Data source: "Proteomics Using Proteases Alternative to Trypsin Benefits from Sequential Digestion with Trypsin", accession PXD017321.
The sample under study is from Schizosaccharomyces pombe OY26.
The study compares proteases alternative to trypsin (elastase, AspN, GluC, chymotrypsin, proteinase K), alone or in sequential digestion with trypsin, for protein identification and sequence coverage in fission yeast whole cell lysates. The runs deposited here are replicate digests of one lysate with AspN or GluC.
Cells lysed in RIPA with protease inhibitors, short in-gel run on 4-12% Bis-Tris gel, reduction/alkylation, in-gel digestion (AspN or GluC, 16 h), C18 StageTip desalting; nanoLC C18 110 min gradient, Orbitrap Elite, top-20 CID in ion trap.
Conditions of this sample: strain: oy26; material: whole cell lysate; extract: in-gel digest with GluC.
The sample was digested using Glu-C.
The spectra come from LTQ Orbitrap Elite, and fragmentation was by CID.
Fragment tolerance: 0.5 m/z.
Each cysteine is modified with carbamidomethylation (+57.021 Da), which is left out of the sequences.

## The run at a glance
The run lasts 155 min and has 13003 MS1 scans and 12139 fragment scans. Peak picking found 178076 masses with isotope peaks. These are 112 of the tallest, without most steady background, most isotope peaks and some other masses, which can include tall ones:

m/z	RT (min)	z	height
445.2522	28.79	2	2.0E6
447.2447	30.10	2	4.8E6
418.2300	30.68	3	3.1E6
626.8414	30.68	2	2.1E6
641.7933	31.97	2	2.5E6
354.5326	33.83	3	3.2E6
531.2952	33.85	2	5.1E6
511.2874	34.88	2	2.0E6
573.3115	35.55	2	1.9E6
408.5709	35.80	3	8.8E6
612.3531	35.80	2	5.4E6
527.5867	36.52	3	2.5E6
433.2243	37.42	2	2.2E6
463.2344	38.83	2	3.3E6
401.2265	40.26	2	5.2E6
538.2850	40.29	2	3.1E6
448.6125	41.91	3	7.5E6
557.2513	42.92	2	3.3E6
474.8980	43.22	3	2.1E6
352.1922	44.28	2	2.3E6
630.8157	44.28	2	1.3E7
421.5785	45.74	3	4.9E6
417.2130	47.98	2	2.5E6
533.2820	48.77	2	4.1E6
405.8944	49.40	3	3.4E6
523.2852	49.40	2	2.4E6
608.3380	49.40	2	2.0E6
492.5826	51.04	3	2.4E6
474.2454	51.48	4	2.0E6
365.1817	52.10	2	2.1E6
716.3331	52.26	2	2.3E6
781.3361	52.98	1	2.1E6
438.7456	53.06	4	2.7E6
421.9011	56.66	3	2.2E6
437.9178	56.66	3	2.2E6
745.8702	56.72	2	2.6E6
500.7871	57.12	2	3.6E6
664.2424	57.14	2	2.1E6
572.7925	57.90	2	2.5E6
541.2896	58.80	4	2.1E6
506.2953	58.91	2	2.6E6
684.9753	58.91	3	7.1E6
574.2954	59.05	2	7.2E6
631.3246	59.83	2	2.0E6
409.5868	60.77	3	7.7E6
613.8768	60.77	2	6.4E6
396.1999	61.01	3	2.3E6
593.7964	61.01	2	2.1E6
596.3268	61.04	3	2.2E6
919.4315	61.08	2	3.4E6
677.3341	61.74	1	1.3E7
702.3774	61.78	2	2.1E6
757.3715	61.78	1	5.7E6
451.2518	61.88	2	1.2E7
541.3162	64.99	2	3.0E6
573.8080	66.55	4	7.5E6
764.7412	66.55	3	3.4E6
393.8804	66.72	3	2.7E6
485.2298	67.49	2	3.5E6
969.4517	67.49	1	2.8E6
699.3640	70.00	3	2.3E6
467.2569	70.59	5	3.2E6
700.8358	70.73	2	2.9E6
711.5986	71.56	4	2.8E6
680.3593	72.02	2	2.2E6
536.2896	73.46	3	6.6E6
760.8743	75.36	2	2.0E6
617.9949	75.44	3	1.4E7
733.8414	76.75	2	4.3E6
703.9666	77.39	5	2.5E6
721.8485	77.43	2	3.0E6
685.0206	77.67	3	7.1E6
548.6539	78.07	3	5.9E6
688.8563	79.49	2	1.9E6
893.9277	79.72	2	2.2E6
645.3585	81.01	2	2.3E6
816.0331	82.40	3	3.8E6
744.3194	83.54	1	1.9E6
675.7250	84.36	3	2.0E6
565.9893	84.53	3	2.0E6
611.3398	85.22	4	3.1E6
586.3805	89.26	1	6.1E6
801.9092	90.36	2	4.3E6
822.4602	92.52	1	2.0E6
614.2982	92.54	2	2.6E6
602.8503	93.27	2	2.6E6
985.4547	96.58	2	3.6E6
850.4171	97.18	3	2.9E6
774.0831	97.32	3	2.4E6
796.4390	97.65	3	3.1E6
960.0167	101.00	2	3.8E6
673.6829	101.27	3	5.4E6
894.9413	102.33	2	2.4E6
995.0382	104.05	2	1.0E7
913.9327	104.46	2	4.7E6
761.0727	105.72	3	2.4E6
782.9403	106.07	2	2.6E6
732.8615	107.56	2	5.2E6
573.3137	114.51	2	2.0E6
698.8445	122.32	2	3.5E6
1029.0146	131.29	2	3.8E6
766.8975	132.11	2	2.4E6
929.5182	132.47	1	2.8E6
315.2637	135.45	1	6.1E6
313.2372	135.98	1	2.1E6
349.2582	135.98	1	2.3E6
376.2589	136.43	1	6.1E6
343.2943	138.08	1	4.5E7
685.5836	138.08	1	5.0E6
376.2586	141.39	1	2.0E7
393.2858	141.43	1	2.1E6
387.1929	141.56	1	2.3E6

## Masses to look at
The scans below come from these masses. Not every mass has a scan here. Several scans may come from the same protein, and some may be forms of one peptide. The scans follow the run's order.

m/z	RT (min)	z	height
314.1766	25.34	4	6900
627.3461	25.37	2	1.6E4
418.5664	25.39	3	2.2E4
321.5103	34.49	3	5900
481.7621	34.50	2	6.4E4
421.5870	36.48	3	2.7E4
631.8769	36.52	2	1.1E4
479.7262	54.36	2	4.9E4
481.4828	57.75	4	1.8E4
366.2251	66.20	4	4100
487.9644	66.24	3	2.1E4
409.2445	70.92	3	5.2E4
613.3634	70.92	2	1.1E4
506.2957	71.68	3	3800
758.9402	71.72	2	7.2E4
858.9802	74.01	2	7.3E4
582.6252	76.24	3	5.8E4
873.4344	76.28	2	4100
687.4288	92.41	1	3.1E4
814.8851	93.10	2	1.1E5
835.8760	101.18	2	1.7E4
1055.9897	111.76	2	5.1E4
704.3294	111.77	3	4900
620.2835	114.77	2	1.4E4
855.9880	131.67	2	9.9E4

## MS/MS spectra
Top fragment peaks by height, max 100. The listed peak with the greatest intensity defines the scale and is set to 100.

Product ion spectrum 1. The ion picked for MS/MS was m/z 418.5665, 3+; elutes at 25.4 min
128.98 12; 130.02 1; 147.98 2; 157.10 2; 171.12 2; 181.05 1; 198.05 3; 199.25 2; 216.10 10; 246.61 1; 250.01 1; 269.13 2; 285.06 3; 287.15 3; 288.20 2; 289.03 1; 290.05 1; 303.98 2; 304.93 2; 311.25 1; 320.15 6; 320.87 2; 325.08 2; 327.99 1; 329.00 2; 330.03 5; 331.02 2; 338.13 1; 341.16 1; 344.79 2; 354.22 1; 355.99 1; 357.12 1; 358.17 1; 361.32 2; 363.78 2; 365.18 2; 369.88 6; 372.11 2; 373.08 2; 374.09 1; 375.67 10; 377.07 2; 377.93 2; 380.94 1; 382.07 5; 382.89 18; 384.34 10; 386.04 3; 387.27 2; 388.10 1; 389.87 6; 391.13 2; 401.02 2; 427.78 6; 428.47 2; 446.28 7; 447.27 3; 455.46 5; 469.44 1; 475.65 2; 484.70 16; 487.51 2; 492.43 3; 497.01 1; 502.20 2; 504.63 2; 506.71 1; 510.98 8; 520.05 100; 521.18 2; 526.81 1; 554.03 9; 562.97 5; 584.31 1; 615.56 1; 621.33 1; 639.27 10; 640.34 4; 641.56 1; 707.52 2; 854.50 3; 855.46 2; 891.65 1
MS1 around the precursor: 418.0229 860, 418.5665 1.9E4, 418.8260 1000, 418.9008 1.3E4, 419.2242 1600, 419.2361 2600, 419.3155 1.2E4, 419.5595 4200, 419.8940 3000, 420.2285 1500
Interpretation: SKAISKPKEHE (near certain)
Source protein: Long-chain-fatty-acid--CoA ligase 1 (lcf1, O60135)
Fragment ions: 147.98 y1, 198.05 b2-H2O, 216.10 b2, 285.06 y2, 287.15 b3, 320.15 y5 2+, 375.67 y6-NH3 2+ or y6-H2O 2+, 384.34 y6 2+, 427.78 y7 2+, 484.70 y8 2+, 510.98 y9-H2O 2+, 520.05 y9 2+, 554.03 b10 2+, 639.27 y5, 640.34 y5 13C, 854.50 y7, 855.46 y7 13C

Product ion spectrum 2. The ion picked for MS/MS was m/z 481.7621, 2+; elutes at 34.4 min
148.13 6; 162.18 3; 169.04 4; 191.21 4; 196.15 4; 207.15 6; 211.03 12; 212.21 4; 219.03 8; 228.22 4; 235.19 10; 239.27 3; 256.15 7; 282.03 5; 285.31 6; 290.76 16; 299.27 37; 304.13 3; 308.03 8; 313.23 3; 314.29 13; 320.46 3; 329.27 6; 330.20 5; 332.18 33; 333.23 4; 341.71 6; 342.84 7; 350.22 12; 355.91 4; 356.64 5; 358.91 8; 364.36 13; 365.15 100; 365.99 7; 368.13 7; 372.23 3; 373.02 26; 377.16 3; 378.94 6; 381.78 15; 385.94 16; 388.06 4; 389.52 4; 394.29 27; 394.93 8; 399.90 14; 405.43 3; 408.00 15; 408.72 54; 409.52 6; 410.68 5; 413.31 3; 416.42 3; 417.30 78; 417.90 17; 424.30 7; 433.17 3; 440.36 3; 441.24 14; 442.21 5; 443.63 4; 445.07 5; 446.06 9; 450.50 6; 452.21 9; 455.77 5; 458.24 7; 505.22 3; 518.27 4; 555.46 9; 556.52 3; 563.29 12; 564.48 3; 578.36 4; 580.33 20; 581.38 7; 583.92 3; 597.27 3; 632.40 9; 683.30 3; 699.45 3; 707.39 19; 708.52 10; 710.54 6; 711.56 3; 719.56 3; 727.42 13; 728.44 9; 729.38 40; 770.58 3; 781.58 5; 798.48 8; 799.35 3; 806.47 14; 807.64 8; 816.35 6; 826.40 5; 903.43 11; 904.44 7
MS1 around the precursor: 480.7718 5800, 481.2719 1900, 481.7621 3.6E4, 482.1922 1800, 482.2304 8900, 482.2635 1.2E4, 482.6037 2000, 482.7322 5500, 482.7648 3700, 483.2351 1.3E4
Interpretation: RVGQRFAE (very likely)
Source protein: Mitochondrial import inner membrane translocase subunit tim9 (tim9, Q9P7K0)
Fragment ions: 148.13 y1, 219.03 y2, 228.22 a2, 239.27 b2-NH3, 256.15 b2, 285.31 a3, 299.27 b5 2+, 313.23 b3, 373.02 b6 2+, 408.72 b7 2+, 424.30 b4-NH3, 441.24 b4, 442.21 b4 13C, 580.33 b5-NH3, 581.38 b5-NH3 13C, 597.27 b5, 632.40 y5-H2O, 707.39 y6, 708.52 y6 13C, 727.42 b6-NH3, 798.48 b7-NH3, 799.35 b7-NH3 13C, 806.47 y7, 807.64 y7 13C

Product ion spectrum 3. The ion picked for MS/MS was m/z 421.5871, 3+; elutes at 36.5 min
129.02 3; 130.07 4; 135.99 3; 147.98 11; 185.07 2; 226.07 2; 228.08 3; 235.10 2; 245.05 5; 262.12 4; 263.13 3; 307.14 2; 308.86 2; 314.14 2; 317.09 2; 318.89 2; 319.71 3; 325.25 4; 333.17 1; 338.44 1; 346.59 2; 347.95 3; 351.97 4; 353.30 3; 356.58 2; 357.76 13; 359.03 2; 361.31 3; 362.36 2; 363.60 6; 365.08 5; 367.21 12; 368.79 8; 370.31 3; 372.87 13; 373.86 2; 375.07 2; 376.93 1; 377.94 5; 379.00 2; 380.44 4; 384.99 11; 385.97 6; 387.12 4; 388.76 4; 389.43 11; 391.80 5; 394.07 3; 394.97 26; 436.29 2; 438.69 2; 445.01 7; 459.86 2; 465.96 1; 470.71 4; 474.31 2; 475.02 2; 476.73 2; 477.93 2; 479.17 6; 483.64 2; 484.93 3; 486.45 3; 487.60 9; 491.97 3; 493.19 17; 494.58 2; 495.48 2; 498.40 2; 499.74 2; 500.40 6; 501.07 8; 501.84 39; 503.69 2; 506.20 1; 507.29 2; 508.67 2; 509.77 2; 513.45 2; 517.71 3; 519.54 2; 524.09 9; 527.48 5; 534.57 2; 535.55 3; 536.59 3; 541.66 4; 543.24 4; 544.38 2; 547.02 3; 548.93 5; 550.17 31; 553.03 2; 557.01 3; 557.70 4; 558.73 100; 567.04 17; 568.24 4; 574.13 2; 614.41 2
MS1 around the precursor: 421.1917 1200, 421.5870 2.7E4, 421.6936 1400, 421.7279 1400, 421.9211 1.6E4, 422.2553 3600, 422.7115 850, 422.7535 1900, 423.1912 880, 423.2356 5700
Interpretation: KIQKKYVINE (very likely)
Source protein: Signal recognition particle sec65 subunit (sec65, O94407)
Fragment ions: 135.99 Y immonium, 147.98 y1, 262.12 y2, 370.31 b3, 498.40 b4, 558.73 b9 2+

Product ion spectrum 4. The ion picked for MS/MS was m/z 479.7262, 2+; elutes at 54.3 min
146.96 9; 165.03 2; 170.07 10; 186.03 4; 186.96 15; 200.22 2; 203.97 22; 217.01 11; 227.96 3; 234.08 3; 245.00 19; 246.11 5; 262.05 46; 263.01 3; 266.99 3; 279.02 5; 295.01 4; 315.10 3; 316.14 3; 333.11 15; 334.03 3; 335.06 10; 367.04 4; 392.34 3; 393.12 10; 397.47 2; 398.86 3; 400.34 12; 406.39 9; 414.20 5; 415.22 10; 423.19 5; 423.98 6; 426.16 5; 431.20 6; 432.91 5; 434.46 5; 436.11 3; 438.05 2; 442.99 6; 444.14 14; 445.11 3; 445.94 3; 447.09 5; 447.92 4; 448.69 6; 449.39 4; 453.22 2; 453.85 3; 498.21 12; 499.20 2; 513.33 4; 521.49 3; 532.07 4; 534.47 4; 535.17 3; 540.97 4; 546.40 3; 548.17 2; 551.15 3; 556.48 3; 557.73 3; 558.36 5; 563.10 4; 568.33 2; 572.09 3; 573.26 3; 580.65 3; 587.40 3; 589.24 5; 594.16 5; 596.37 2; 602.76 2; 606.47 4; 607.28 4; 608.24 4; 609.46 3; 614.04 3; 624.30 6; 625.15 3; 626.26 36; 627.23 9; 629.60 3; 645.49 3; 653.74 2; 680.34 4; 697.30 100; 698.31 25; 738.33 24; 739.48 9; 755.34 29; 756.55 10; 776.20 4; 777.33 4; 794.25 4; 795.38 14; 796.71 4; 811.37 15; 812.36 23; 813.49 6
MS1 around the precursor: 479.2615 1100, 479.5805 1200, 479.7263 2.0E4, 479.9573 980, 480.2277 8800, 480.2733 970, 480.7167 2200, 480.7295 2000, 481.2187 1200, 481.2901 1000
Interpretation: FNAKYMGQ (near certain)
Source protein: Mitochondrial import inner membrane translocase subunit tim9 (tim9, Q9P7K0)
Fragment ions: 146.96 y1, 186.03 y2-H2O, 186.96 y2-NH3, 203.97 y2, 234.08 a2, 245.00 b2-NH3, 262.05 b2, 315.10 b3-H2O, 333.11 b3, 335.06 y3, 406.39 y7 2+, 444.14 b4-NH3, 445.11 b4-NH3 13C, 498.21 y4, 499.20 y4 13C, 607.28 b5-NH3, 624.30 b5, 625.15 b5 13C, 626.26 y5, 627.23 y5 13C, 697.30 y6, 698.31 y6 13C, 738.33 b6-NH3, 739.48 b6-NH3 13C, 755.34 b6, 795.38 b7-NH3, 811.37 y7, 812.36 b7, 813.49 b7 13C

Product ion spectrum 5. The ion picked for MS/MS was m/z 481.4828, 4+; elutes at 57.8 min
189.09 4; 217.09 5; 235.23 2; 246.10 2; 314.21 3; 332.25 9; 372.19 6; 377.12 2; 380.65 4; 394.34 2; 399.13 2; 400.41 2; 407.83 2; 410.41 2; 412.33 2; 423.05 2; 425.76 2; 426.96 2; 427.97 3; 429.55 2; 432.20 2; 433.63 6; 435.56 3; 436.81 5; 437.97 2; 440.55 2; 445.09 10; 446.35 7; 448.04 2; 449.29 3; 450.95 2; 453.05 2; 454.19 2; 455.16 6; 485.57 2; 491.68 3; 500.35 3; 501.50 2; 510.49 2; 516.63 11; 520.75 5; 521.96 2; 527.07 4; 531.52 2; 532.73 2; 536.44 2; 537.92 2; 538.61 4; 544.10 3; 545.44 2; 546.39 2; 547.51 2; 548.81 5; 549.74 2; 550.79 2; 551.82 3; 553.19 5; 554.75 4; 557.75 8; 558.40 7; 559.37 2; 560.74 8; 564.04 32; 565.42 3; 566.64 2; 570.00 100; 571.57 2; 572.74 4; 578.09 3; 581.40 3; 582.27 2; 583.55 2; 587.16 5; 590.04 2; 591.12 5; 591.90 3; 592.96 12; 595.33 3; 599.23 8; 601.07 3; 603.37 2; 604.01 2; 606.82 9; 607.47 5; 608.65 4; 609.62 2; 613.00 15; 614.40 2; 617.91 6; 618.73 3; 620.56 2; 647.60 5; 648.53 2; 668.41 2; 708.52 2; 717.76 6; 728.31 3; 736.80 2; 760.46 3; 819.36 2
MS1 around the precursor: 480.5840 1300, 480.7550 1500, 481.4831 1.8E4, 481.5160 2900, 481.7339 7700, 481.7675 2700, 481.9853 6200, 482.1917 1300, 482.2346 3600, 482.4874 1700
Interpretation: SECIAKCADKFLKHSE (near certain)
Source protein: Mitochondrial import inner membrane translocase subunit tim9 (tim9, Q9P7K0)
Fragment ions: 445.09 y7 2+, 516.63 y13 3+, 570.00 y14 3+, 592.96 b15 3+, 613.00 y5 or y15 3+

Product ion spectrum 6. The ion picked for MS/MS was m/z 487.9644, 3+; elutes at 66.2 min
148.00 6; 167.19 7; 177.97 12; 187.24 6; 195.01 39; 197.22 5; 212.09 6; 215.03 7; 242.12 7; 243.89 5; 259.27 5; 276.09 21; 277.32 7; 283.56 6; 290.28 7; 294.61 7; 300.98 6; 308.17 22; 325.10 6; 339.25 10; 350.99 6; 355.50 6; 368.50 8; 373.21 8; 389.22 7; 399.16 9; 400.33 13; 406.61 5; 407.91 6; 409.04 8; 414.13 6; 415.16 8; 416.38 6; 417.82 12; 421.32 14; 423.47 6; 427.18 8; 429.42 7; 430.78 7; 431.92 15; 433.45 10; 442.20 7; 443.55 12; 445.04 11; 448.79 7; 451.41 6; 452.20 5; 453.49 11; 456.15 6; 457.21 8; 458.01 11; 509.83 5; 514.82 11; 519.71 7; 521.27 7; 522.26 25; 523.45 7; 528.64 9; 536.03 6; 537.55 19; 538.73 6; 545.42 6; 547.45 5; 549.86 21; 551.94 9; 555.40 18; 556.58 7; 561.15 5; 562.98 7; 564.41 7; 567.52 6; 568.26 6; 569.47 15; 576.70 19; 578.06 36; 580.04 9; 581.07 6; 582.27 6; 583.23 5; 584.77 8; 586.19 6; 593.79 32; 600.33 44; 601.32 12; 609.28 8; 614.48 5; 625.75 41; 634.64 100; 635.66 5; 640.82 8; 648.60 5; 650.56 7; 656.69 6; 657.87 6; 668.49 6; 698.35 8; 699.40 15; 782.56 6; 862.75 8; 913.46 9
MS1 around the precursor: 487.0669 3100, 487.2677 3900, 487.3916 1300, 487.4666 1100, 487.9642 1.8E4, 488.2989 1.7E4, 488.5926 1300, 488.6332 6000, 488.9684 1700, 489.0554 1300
Interpretation: GHLLKTLVNPLKE (near certain)
Source protein: Long-chain-fatty-acid--CoA ligase 1 (lcf1, O60135)
Fragment ions: 148.00 y1, 195.01 b2, 276.09 y2, 308.17 b3, 389.22 y3, 421.32 b4, 431.92 b8 2+, 537.55 b10 2+, 578.06 y10 2+, 593.79 b11 2+, 600.33 y5, 601.32 y5 13C, 634.64 y11 2+, 699.40 y6, 913.46 y8

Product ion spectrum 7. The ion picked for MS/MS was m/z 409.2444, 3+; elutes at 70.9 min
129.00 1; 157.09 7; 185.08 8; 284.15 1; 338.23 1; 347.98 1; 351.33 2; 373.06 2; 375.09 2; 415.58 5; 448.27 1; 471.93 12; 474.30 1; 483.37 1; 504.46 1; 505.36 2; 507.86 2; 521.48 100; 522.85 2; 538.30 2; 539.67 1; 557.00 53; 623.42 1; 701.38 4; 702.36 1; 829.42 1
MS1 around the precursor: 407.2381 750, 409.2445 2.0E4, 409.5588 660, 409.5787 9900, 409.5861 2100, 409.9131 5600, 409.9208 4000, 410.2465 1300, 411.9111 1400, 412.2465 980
Interpretation: LAVLKYYKVE (near certain)
Source protein: Ubiquitin-ribosomal protein eS31A fusion protein (ubi3, P0C016) (or a close relative)
Fragment ions: 157.09 a2, 185.08 b2, 351.33 y5 2+, 415.58 y6 2+, 471.93 y7 2+, 521.48 y8 2+, 538.30 y4, 557.00 y9 2+, 701.38 y5, 702.36 y5 13C, 829.42 y6

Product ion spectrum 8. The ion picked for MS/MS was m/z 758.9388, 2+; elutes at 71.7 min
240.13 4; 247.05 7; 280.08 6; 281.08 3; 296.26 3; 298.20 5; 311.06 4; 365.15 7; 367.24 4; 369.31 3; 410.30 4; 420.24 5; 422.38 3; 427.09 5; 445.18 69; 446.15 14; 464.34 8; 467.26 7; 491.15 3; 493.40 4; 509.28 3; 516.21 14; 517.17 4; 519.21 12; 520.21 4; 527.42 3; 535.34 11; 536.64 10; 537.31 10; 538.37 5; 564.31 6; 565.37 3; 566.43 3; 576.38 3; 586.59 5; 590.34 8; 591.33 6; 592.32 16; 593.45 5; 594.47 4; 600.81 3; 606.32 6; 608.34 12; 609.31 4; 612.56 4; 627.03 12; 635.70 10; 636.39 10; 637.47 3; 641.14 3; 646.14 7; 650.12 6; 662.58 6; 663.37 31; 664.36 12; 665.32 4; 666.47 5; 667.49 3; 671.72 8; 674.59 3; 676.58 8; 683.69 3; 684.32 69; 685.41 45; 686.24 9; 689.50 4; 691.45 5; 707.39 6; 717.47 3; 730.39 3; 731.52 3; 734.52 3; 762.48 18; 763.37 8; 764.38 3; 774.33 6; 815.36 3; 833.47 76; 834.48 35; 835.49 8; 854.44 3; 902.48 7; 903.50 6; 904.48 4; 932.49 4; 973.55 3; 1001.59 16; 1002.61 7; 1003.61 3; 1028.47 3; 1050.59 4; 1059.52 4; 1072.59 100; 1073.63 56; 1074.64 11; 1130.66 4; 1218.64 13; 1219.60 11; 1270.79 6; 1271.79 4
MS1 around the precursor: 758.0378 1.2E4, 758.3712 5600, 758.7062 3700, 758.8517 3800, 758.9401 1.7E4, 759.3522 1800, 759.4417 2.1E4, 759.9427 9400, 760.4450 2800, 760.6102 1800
Interpretation: VAKPAPVVAPAAPTVE (near certain)
Source protein: H/ACA ribonucleoprotein complex subunit cbf5 (cbf5, O14007)
Fragment ions: 247.05 y2, 445.18 y4, 446.15 y4 13C, 467.26 b5, 516.21 y5, 517.17 y5 13C, 564.31 b6, 565.37 b6 13C, 663.37 b7, 664.36 b7 13C, 684.32 y7, 762.48 b8, 763.37 b8 13C, 833.47 b9, 834.48 b9 13C, 854.44 y9, 973.55 a11, 1001.59 b11, 1002.61 b11 13C, 1050.59 y11, 1072.59 b12, 1073.63 b12 13C, 1218.64 y13, 1219.60 y13 13C, 1270.79 b14, 1271.79 b14 13C

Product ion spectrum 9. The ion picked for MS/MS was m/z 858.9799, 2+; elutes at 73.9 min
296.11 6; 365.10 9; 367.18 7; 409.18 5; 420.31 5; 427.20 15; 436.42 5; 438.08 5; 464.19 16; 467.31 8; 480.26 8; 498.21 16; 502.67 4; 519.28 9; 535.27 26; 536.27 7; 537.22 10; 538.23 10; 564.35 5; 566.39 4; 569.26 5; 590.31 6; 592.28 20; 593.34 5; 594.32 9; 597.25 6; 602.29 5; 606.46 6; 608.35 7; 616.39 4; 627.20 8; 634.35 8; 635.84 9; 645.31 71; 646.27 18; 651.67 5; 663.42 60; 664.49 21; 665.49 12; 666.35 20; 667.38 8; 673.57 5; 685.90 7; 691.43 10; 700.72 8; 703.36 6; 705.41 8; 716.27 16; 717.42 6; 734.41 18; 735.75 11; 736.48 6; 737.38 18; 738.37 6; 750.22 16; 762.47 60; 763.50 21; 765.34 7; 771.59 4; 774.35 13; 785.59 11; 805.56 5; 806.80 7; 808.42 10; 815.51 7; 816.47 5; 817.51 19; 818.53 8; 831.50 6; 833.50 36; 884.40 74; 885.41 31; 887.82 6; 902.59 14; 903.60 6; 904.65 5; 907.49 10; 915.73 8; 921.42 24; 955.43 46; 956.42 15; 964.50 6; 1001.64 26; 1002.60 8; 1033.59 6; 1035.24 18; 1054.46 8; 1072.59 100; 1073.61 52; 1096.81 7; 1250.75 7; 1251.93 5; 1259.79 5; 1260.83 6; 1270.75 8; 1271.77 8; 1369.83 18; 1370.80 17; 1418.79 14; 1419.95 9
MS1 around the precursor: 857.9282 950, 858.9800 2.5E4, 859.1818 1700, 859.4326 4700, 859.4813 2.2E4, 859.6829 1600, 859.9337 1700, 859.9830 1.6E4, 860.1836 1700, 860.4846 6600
Compared with scan 8, this peptide measures about 200.08 Da heavier. The peaks in common include that scan's b5, b6, b7, b8, b9, b11, b12 and b14. Shifted by that mass: scan 8's y4 to 645.31 (y6 here), y5 to 716.27 (y7 here), y7 to 884.40 (y9 here), y9 to 1054.46 (y11 here), y11 to 1250.75 (y13 here).
Interpretation: VAKPAPVVAPAAPTVEAE (near certain)
Source protein: H/ACA ribonucleoprotein complex subunit cbf5 (cbf5, O14007)
Fragment ions: 467.31 b5, 564.35 b6, 635.84 b14 2+, 645.31 y6, 646.27 y6 13C, 663.42 b7, 664.49 b7 13C, 716.27 y7, 717.42 y7 13C, 734.41 a8, 762.47 b8, 763.50 b8 13C, 785.59 b17 2+, 805.56 a9, 815.51 b9-H2O, 833.50 b9, 884.40 y9, 885.41 y9 13C, 902.59 a10, 955.43 y10, 956.42 y10 13C, 1001.64 b11, 1002.60 b11 13C, 1054.46 y11, 1072.59 b12, 1073.61 b12 13C, 1250.75 y13, 1251.93 y13 13C, 1270.75 b14, 1271.77 b14 13C, 1369.83 b15, 1370.80 b15 13C, 1418.79 y15, 1419.95 y15 13C

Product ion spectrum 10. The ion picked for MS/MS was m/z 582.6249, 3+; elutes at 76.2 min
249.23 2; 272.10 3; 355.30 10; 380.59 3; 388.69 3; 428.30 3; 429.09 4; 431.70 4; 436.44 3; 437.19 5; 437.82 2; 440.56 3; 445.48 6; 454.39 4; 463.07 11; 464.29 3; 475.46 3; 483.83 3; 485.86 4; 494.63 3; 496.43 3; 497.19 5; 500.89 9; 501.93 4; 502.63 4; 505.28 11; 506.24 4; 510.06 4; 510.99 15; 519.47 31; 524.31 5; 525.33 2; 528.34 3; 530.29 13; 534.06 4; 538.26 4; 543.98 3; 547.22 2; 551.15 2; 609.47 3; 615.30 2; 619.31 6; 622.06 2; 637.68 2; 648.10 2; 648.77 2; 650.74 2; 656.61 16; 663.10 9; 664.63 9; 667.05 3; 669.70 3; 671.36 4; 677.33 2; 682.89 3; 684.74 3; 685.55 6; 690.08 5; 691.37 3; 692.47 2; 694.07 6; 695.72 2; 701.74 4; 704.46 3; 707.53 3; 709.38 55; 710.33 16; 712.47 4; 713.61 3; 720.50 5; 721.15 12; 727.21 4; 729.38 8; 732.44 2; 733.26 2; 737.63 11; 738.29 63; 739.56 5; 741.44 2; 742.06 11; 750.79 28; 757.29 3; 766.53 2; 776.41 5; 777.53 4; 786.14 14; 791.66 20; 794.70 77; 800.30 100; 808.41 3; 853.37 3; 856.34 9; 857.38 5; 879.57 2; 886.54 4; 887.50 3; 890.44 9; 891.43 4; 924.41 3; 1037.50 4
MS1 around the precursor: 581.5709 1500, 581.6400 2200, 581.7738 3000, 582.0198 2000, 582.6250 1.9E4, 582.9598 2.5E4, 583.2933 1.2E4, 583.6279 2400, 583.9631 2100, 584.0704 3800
Interpretation: SAIYRNANFPDHLVE (near certain)
Source protein: Long-chain-fatty-acid--CoA ligase 1 (lcf1, O60135)
Fragment ions: 272.10 b3, 355.30 y6 2+, 463.07 b12 3+, 497.19 y4, 500.89 b13 3+, 519.47 b9 2+, 530.29 y13 3+, 656.61 y11 2+, 709.38 y6, 710.33 y6 13C, 738.29 y12 2+, 750.79 b13 2+, 776.41 b7, 794.70 y13 2+, 800.30 b14 2+, 856.34 y7, 857.38 y7 13C, 890.44 b8, 891.43 b8 13C, 1037.50 b9

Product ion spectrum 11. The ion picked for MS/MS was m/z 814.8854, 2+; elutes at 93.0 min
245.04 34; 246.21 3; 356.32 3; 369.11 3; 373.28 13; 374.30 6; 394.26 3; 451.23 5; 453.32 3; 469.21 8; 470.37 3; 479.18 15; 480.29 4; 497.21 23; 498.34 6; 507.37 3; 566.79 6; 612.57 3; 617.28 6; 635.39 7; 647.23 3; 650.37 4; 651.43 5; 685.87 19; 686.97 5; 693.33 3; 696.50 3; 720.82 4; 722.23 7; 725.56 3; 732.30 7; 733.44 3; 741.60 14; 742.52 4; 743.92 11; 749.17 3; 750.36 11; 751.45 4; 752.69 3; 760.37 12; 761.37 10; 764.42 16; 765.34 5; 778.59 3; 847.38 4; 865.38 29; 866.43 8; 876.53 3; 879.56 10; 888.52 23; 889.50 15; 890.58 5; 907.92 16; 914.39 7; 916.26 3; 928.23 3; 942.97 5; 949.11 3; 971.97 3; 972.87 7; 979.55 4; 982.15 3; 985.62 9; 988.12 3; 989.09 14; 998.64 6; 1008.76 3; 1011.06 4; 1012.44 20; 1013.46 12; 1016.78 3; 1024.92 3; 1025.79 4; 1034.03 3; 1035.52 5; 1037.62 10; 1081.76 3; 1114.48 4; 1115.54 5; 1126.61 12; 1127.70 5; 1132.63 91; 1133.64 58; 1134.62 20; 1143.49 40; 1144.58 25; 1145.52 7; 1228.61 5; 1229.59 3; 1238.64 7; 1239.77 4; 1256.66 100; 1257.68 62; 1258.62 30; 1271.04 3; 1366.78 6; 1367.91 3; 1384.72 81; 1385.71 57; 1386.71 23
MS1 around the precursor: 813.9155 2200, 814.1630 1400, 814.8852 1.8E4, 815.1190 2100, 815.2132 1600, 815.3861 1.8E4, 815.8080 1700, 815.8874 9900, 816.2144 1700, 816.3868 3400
Interpretation: [Acetyl]-TDTHPGVDFMIKPE (near certain)
Source protein: H/ACA ribonucleoprotein complex subunit cbf5 (cbf5, O14007)
Fragment ions: 245.04 y2, 373.28 y3, 479.18 b4-H2O, 480.29 b4-H2O 13C, 497.21 b4, 498.34 b4 13C, 566.79 y10 2+, 617.28 y5, 651.43 b6, 685.87 y12 2+, 732.30 b7-H2O, 733.44 b7-H2O 13C, 741.60 b13 2+, 750.36 b7, 751.45 b7 13C, 764.42 y6, 765.34 y6 13C, 847.38 b8-H2O, 865.38 b8, 866.43 b8 13C, 879.56 y7, 1012.44 b9, 1013.46 b9 13C, 1035.52 y9, 1114.48 y10-H2O, 1132.63 y10, 1133.64 y10 13C, 1143.49 b10, 1144.58 b10 13C, 1228.61 a11, 1238.64 b11-H2O, 1239.77 b11-H2O 13C, 1256.66 b11, 1257.68 b11 13C, 1384.72 b12, 1385.71 b12 13C

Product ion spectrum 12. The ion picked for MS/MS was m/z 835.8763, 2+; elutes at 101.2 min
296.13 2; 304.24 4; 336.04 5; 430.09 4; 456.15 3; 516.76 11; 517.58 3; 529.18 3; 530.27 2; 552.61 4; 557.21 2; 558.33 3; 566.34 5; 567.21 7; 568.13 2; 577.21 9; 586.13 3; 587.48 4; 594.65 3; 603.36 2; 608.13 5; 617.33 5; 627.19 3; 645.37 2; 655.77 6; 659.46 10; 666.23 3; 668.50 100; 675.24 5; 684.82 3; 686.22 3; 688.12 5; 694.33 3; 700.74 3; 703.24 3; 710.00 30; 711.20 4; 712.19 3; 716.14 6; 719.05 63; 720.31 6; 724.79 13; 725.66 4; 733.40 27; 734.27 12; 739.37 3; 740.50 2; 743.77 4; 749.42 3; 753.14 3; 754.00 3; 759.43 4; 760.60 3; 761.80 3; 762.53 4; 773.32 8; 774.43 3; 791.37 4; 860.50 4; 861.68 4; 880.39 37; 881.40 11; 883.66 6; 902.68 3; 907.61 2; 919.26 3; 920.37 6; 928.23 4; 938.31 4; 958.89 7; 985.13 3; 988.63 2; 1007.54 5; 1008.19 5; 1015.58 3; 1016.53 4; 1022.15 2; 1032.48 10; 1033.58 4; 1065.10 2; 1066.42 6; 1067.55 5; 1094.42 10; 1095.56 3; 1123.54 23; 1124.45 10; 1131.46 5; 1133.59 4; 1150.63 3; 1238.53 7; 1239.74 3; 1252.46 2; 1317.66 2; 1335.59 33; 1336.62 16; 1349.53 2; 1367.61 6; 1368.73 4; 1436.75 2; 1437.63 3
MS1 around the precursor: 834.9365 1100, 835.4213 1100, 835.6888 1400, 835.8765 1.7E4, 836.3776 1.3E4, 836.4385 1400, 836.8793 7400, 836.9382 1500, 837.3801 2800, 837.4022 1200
Interpretation: SFTPDGWFRTGDVGE (near certain)
Source protein: Long-chain-fatty-acid--CoA ligase 1 (lcf1, O60135)
Fragment ions: 304.24 y3, 577.21 y6, 659.46 y12-H2O 2+, 668.50 y12 2+, 710.00 y13-H2O 2+, 719.05 y13 2+, 724.79 b13-H2O 2+, 733.40 y7, 734.27 y7 13C, 773.32 b7-H2O, 774.43 b7-H2O 13C, 791.37 b7, 880.39 y8, 881.40 y8 13C, 920.37 b8-H2O, 938.31 b8, 1094.42 b9, 1095.56 b9 13C, 1123.54 y10, 1124.45 y10 13C, 1238.53 y11, 1317.66 y12-H2O, 1335.59 y12, 1336.62 y12 13C, 1349.53 b12-H2O, 1367.61 b12, 1368.73 b12 13C

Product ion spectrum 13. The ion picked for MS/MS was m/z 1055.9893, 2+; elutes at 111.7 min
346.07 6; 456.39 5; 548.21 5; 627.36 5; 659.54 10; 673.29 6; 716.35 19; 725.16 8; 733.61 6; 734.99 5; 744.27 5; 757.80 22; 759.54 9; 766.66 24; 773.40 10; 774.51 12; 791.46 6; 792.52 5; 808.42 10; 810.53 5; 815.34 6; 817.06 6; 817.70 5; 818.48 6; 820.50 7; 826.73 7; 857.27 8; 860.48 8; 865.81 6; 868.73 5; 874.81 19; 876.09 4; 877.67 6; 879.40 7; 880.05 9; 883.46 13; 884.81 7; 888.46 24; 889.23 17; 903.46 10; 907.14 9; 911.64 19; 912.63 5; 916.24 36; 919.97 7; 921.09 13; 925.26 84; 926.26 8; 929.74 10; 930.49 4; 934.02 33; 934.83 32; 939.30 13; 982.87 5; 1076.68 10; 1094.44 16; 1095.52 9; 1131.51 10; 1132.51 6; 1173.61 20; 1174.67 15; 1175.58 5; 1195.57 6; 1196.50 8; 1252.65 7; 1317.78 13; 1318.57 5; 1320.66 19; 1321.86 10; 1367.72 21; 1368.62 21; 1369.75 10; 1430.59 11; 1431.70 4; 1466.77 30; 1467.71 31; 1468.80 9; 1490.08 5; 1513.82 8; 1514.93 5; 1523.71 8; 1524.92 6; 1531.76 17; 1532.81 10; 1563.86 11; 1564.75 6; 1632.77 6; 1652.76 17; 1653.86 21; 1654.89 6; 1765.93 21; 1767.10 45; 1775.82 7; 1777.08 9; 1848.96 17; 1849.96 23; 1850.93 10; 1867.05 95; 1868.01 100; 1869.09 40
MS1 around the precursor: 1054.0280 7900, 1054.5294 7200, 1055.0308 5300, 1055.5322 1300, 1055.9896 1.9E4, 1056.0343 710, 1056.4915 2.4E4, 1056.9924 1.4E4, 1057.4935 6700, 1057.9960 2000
Compared with scan 12, the neutral mass is about 440.23 Da heavier. The peaks in common include that scan's b7, b9 and b12. Shifted by that mass, divided by the ion's charge: scan 12's y7 to 1173.61 (y11 here), y8 to 1320.66 (y12 here), y10 to 1563.86 (y14 here), y12 to 1775.82 (y16 here), y12 2+ to 888.46 (y16 2+ here).
Interpretation: SFTPDGWFRTGDVGELTPE (near certain)
Source protein: Long-chain-fatty-acid--CoA ligase 1 (lcf1, O60135)
Fragment ions: 548.21 b5, 627.36 y6-H2O, 773.40 b7-H2O, 791.46 b7, 883.46 b16 2+, 888.46 y16 2+, 934.02 b17 2+, 939.30 y17 2+, 1094.44 b9, 1095.52 b9 13C, 1173.61 y11, 1174.67 y11 13C, 1195.57 b10, 1252.65 b11, 1320.66 y12, 1367.72 b12, 1368.62 b12 13C, 1466.77 b13, 1467.71 b13 13C, 1523.71 b14, 1563.86 y14, 1564.75 y14 13C, 1652.76 b15, 1653.86 b15 13C, 1765.93 b16, 1775.82 y16, 1848.96 b17-H2O, 1849.96 b17-NH3, 1850.93 b17-NH3 13C, 1867.05 b17, 1868.01 b17 13C

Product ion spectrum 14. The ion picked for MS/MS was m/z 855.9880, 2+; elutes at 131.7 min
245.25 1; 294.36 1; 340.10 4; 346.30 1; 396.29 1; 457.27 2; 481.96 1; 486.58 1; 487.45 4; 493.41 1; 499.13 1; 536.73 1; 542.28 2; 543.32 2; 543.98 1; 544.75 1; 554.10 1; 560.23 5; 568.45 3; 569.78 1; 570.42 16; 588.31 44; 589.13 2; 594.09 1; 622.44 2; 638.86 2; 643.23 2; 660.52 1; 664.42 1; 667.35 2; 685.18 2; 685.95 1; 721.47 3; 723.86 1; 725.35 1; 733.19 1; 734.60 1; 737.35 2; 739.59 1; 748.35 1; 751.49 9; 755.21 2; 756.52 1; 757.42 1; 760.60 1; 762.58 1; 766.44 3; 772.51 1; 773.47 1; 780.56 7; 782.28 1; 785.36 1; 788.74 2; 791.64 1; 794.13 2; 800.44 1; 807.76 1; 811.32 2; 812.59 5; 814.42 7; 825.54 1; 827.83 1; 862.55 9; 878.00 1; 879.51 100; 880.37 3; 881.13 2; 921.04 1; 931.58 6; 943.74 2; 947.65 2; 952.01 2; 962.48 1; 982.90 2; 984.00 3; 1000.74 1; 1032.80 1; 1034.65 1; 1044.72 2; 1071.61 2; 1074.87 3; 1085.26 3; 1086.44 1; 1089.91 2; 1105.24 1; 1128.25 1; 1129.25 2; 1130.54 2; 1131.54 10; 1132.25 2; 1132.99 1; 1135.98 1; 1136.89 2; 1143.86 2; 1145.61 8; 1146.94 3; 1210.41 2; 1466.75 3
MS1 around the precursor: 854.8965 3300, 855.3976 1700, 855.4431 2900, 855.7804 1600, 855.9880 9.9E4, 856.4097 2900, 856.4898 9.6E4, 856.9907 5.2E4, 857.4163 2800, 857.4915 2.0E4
Interpretation: LIQNVVLVPIEFTPE (near certain)
Source protein: Long-chain-fatty-acid--CoA ligase 1 (lcf1, O60135)
Fragment ions: 568.45 b5, 667.35 b6, 780.56 b7, 814.42 y7-H2O, 862.55 b8-NH3, 879.51 b8, 880.37 b8 13C, 931.58 y8, 1044.72 y9, 1143.86 y10

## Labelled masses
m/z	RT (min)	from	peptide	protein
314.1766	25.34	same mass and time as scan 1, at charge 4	SKAISKPKEHE	lcf1
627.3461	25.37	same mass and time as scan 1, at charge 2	SKAISKPKEHE	lcf1
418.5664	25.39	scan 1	SKAISKPKEHE	lcf1
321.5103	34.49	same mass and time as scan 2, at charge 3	RVGQRFAE	tim9
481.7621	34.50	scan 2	RVGQRFAE	tim9
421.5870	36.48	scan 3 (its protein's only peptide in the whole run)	KIQKKYVINE	sec65 (rests on one peptide)
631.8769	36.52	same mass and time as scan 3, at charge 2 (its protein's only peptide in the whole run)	KIQKKYVINE	sec65 (rests on one peptide)
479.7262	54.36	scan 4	FNAKYMGQ	tim9
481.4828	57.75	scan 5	SECIAKCADKFLKHSE	tim9
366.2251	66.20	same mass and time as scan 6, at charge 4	GHLLKTLVNPLKE	lcf1
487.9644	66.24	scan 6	GHLLKTLVNPLKE	lcf1
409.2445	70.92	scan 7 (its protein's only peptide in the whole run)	LAVLKYYKVE	ubi3 (or a close relative) (rests on one peptide)
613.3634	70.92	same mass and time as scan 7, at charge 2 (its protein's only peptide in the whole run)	LAVLKYYKVE	ubi3 (or a close relative) (rests on one peptide)
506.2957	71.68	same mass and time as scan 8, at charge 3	VAKPAPVVAPAAPTVE	cbf5
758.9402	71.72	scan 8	VAKPAPVVAPAAPTVE	cbf5
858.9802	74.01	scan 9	VAKPAPVVAPAAPTVEAE	cbf5
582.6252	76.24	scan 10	SAIYRNANFPDHLVE	lcf1
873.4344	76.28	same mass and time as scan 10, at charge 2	SAIYRNANFPDHLVE	lcf1
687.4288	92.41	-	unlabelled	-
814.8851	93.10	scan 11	[Acetyl]-TDTHPGVDFMIKPE	cbf5
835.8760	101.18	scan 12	SFTPDGWFRTGDVGE	lcf1
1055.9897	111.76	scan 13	SFTPDGWFRTGDVGELTPE	lcf1
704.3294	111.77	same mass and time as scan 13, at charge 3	SFTPDGWFRTGDVGELTPE	lcf1
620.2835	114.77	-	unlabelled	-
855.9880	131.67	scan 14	LIQNVVLVPIEFTPE	lcf1

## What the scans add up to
- Scans 1, 6, 10, 12, 13 and 14: 6 peptides of Long-chain-fatty-acid--CoA ligase 1 (lcf1, O60135). These scans cover residues 5-30, 176-188, 507-525 and 633-647 of its 676 residues.
- Scans 2, 4 and 5: 3 peptides of Mitochondrial import inner membrane translocase subunit tim9 (tim9, Q9P7K0). These scans cover residues 53-84 of its 84 residues.
- Scans 8, 9 and 11: 3 peptides of H/ACA ribonucleoprotein complex subunit cbf5 (cbf5, O14007). These scans cover residues 2-15 and 401-418 of its 474 residues.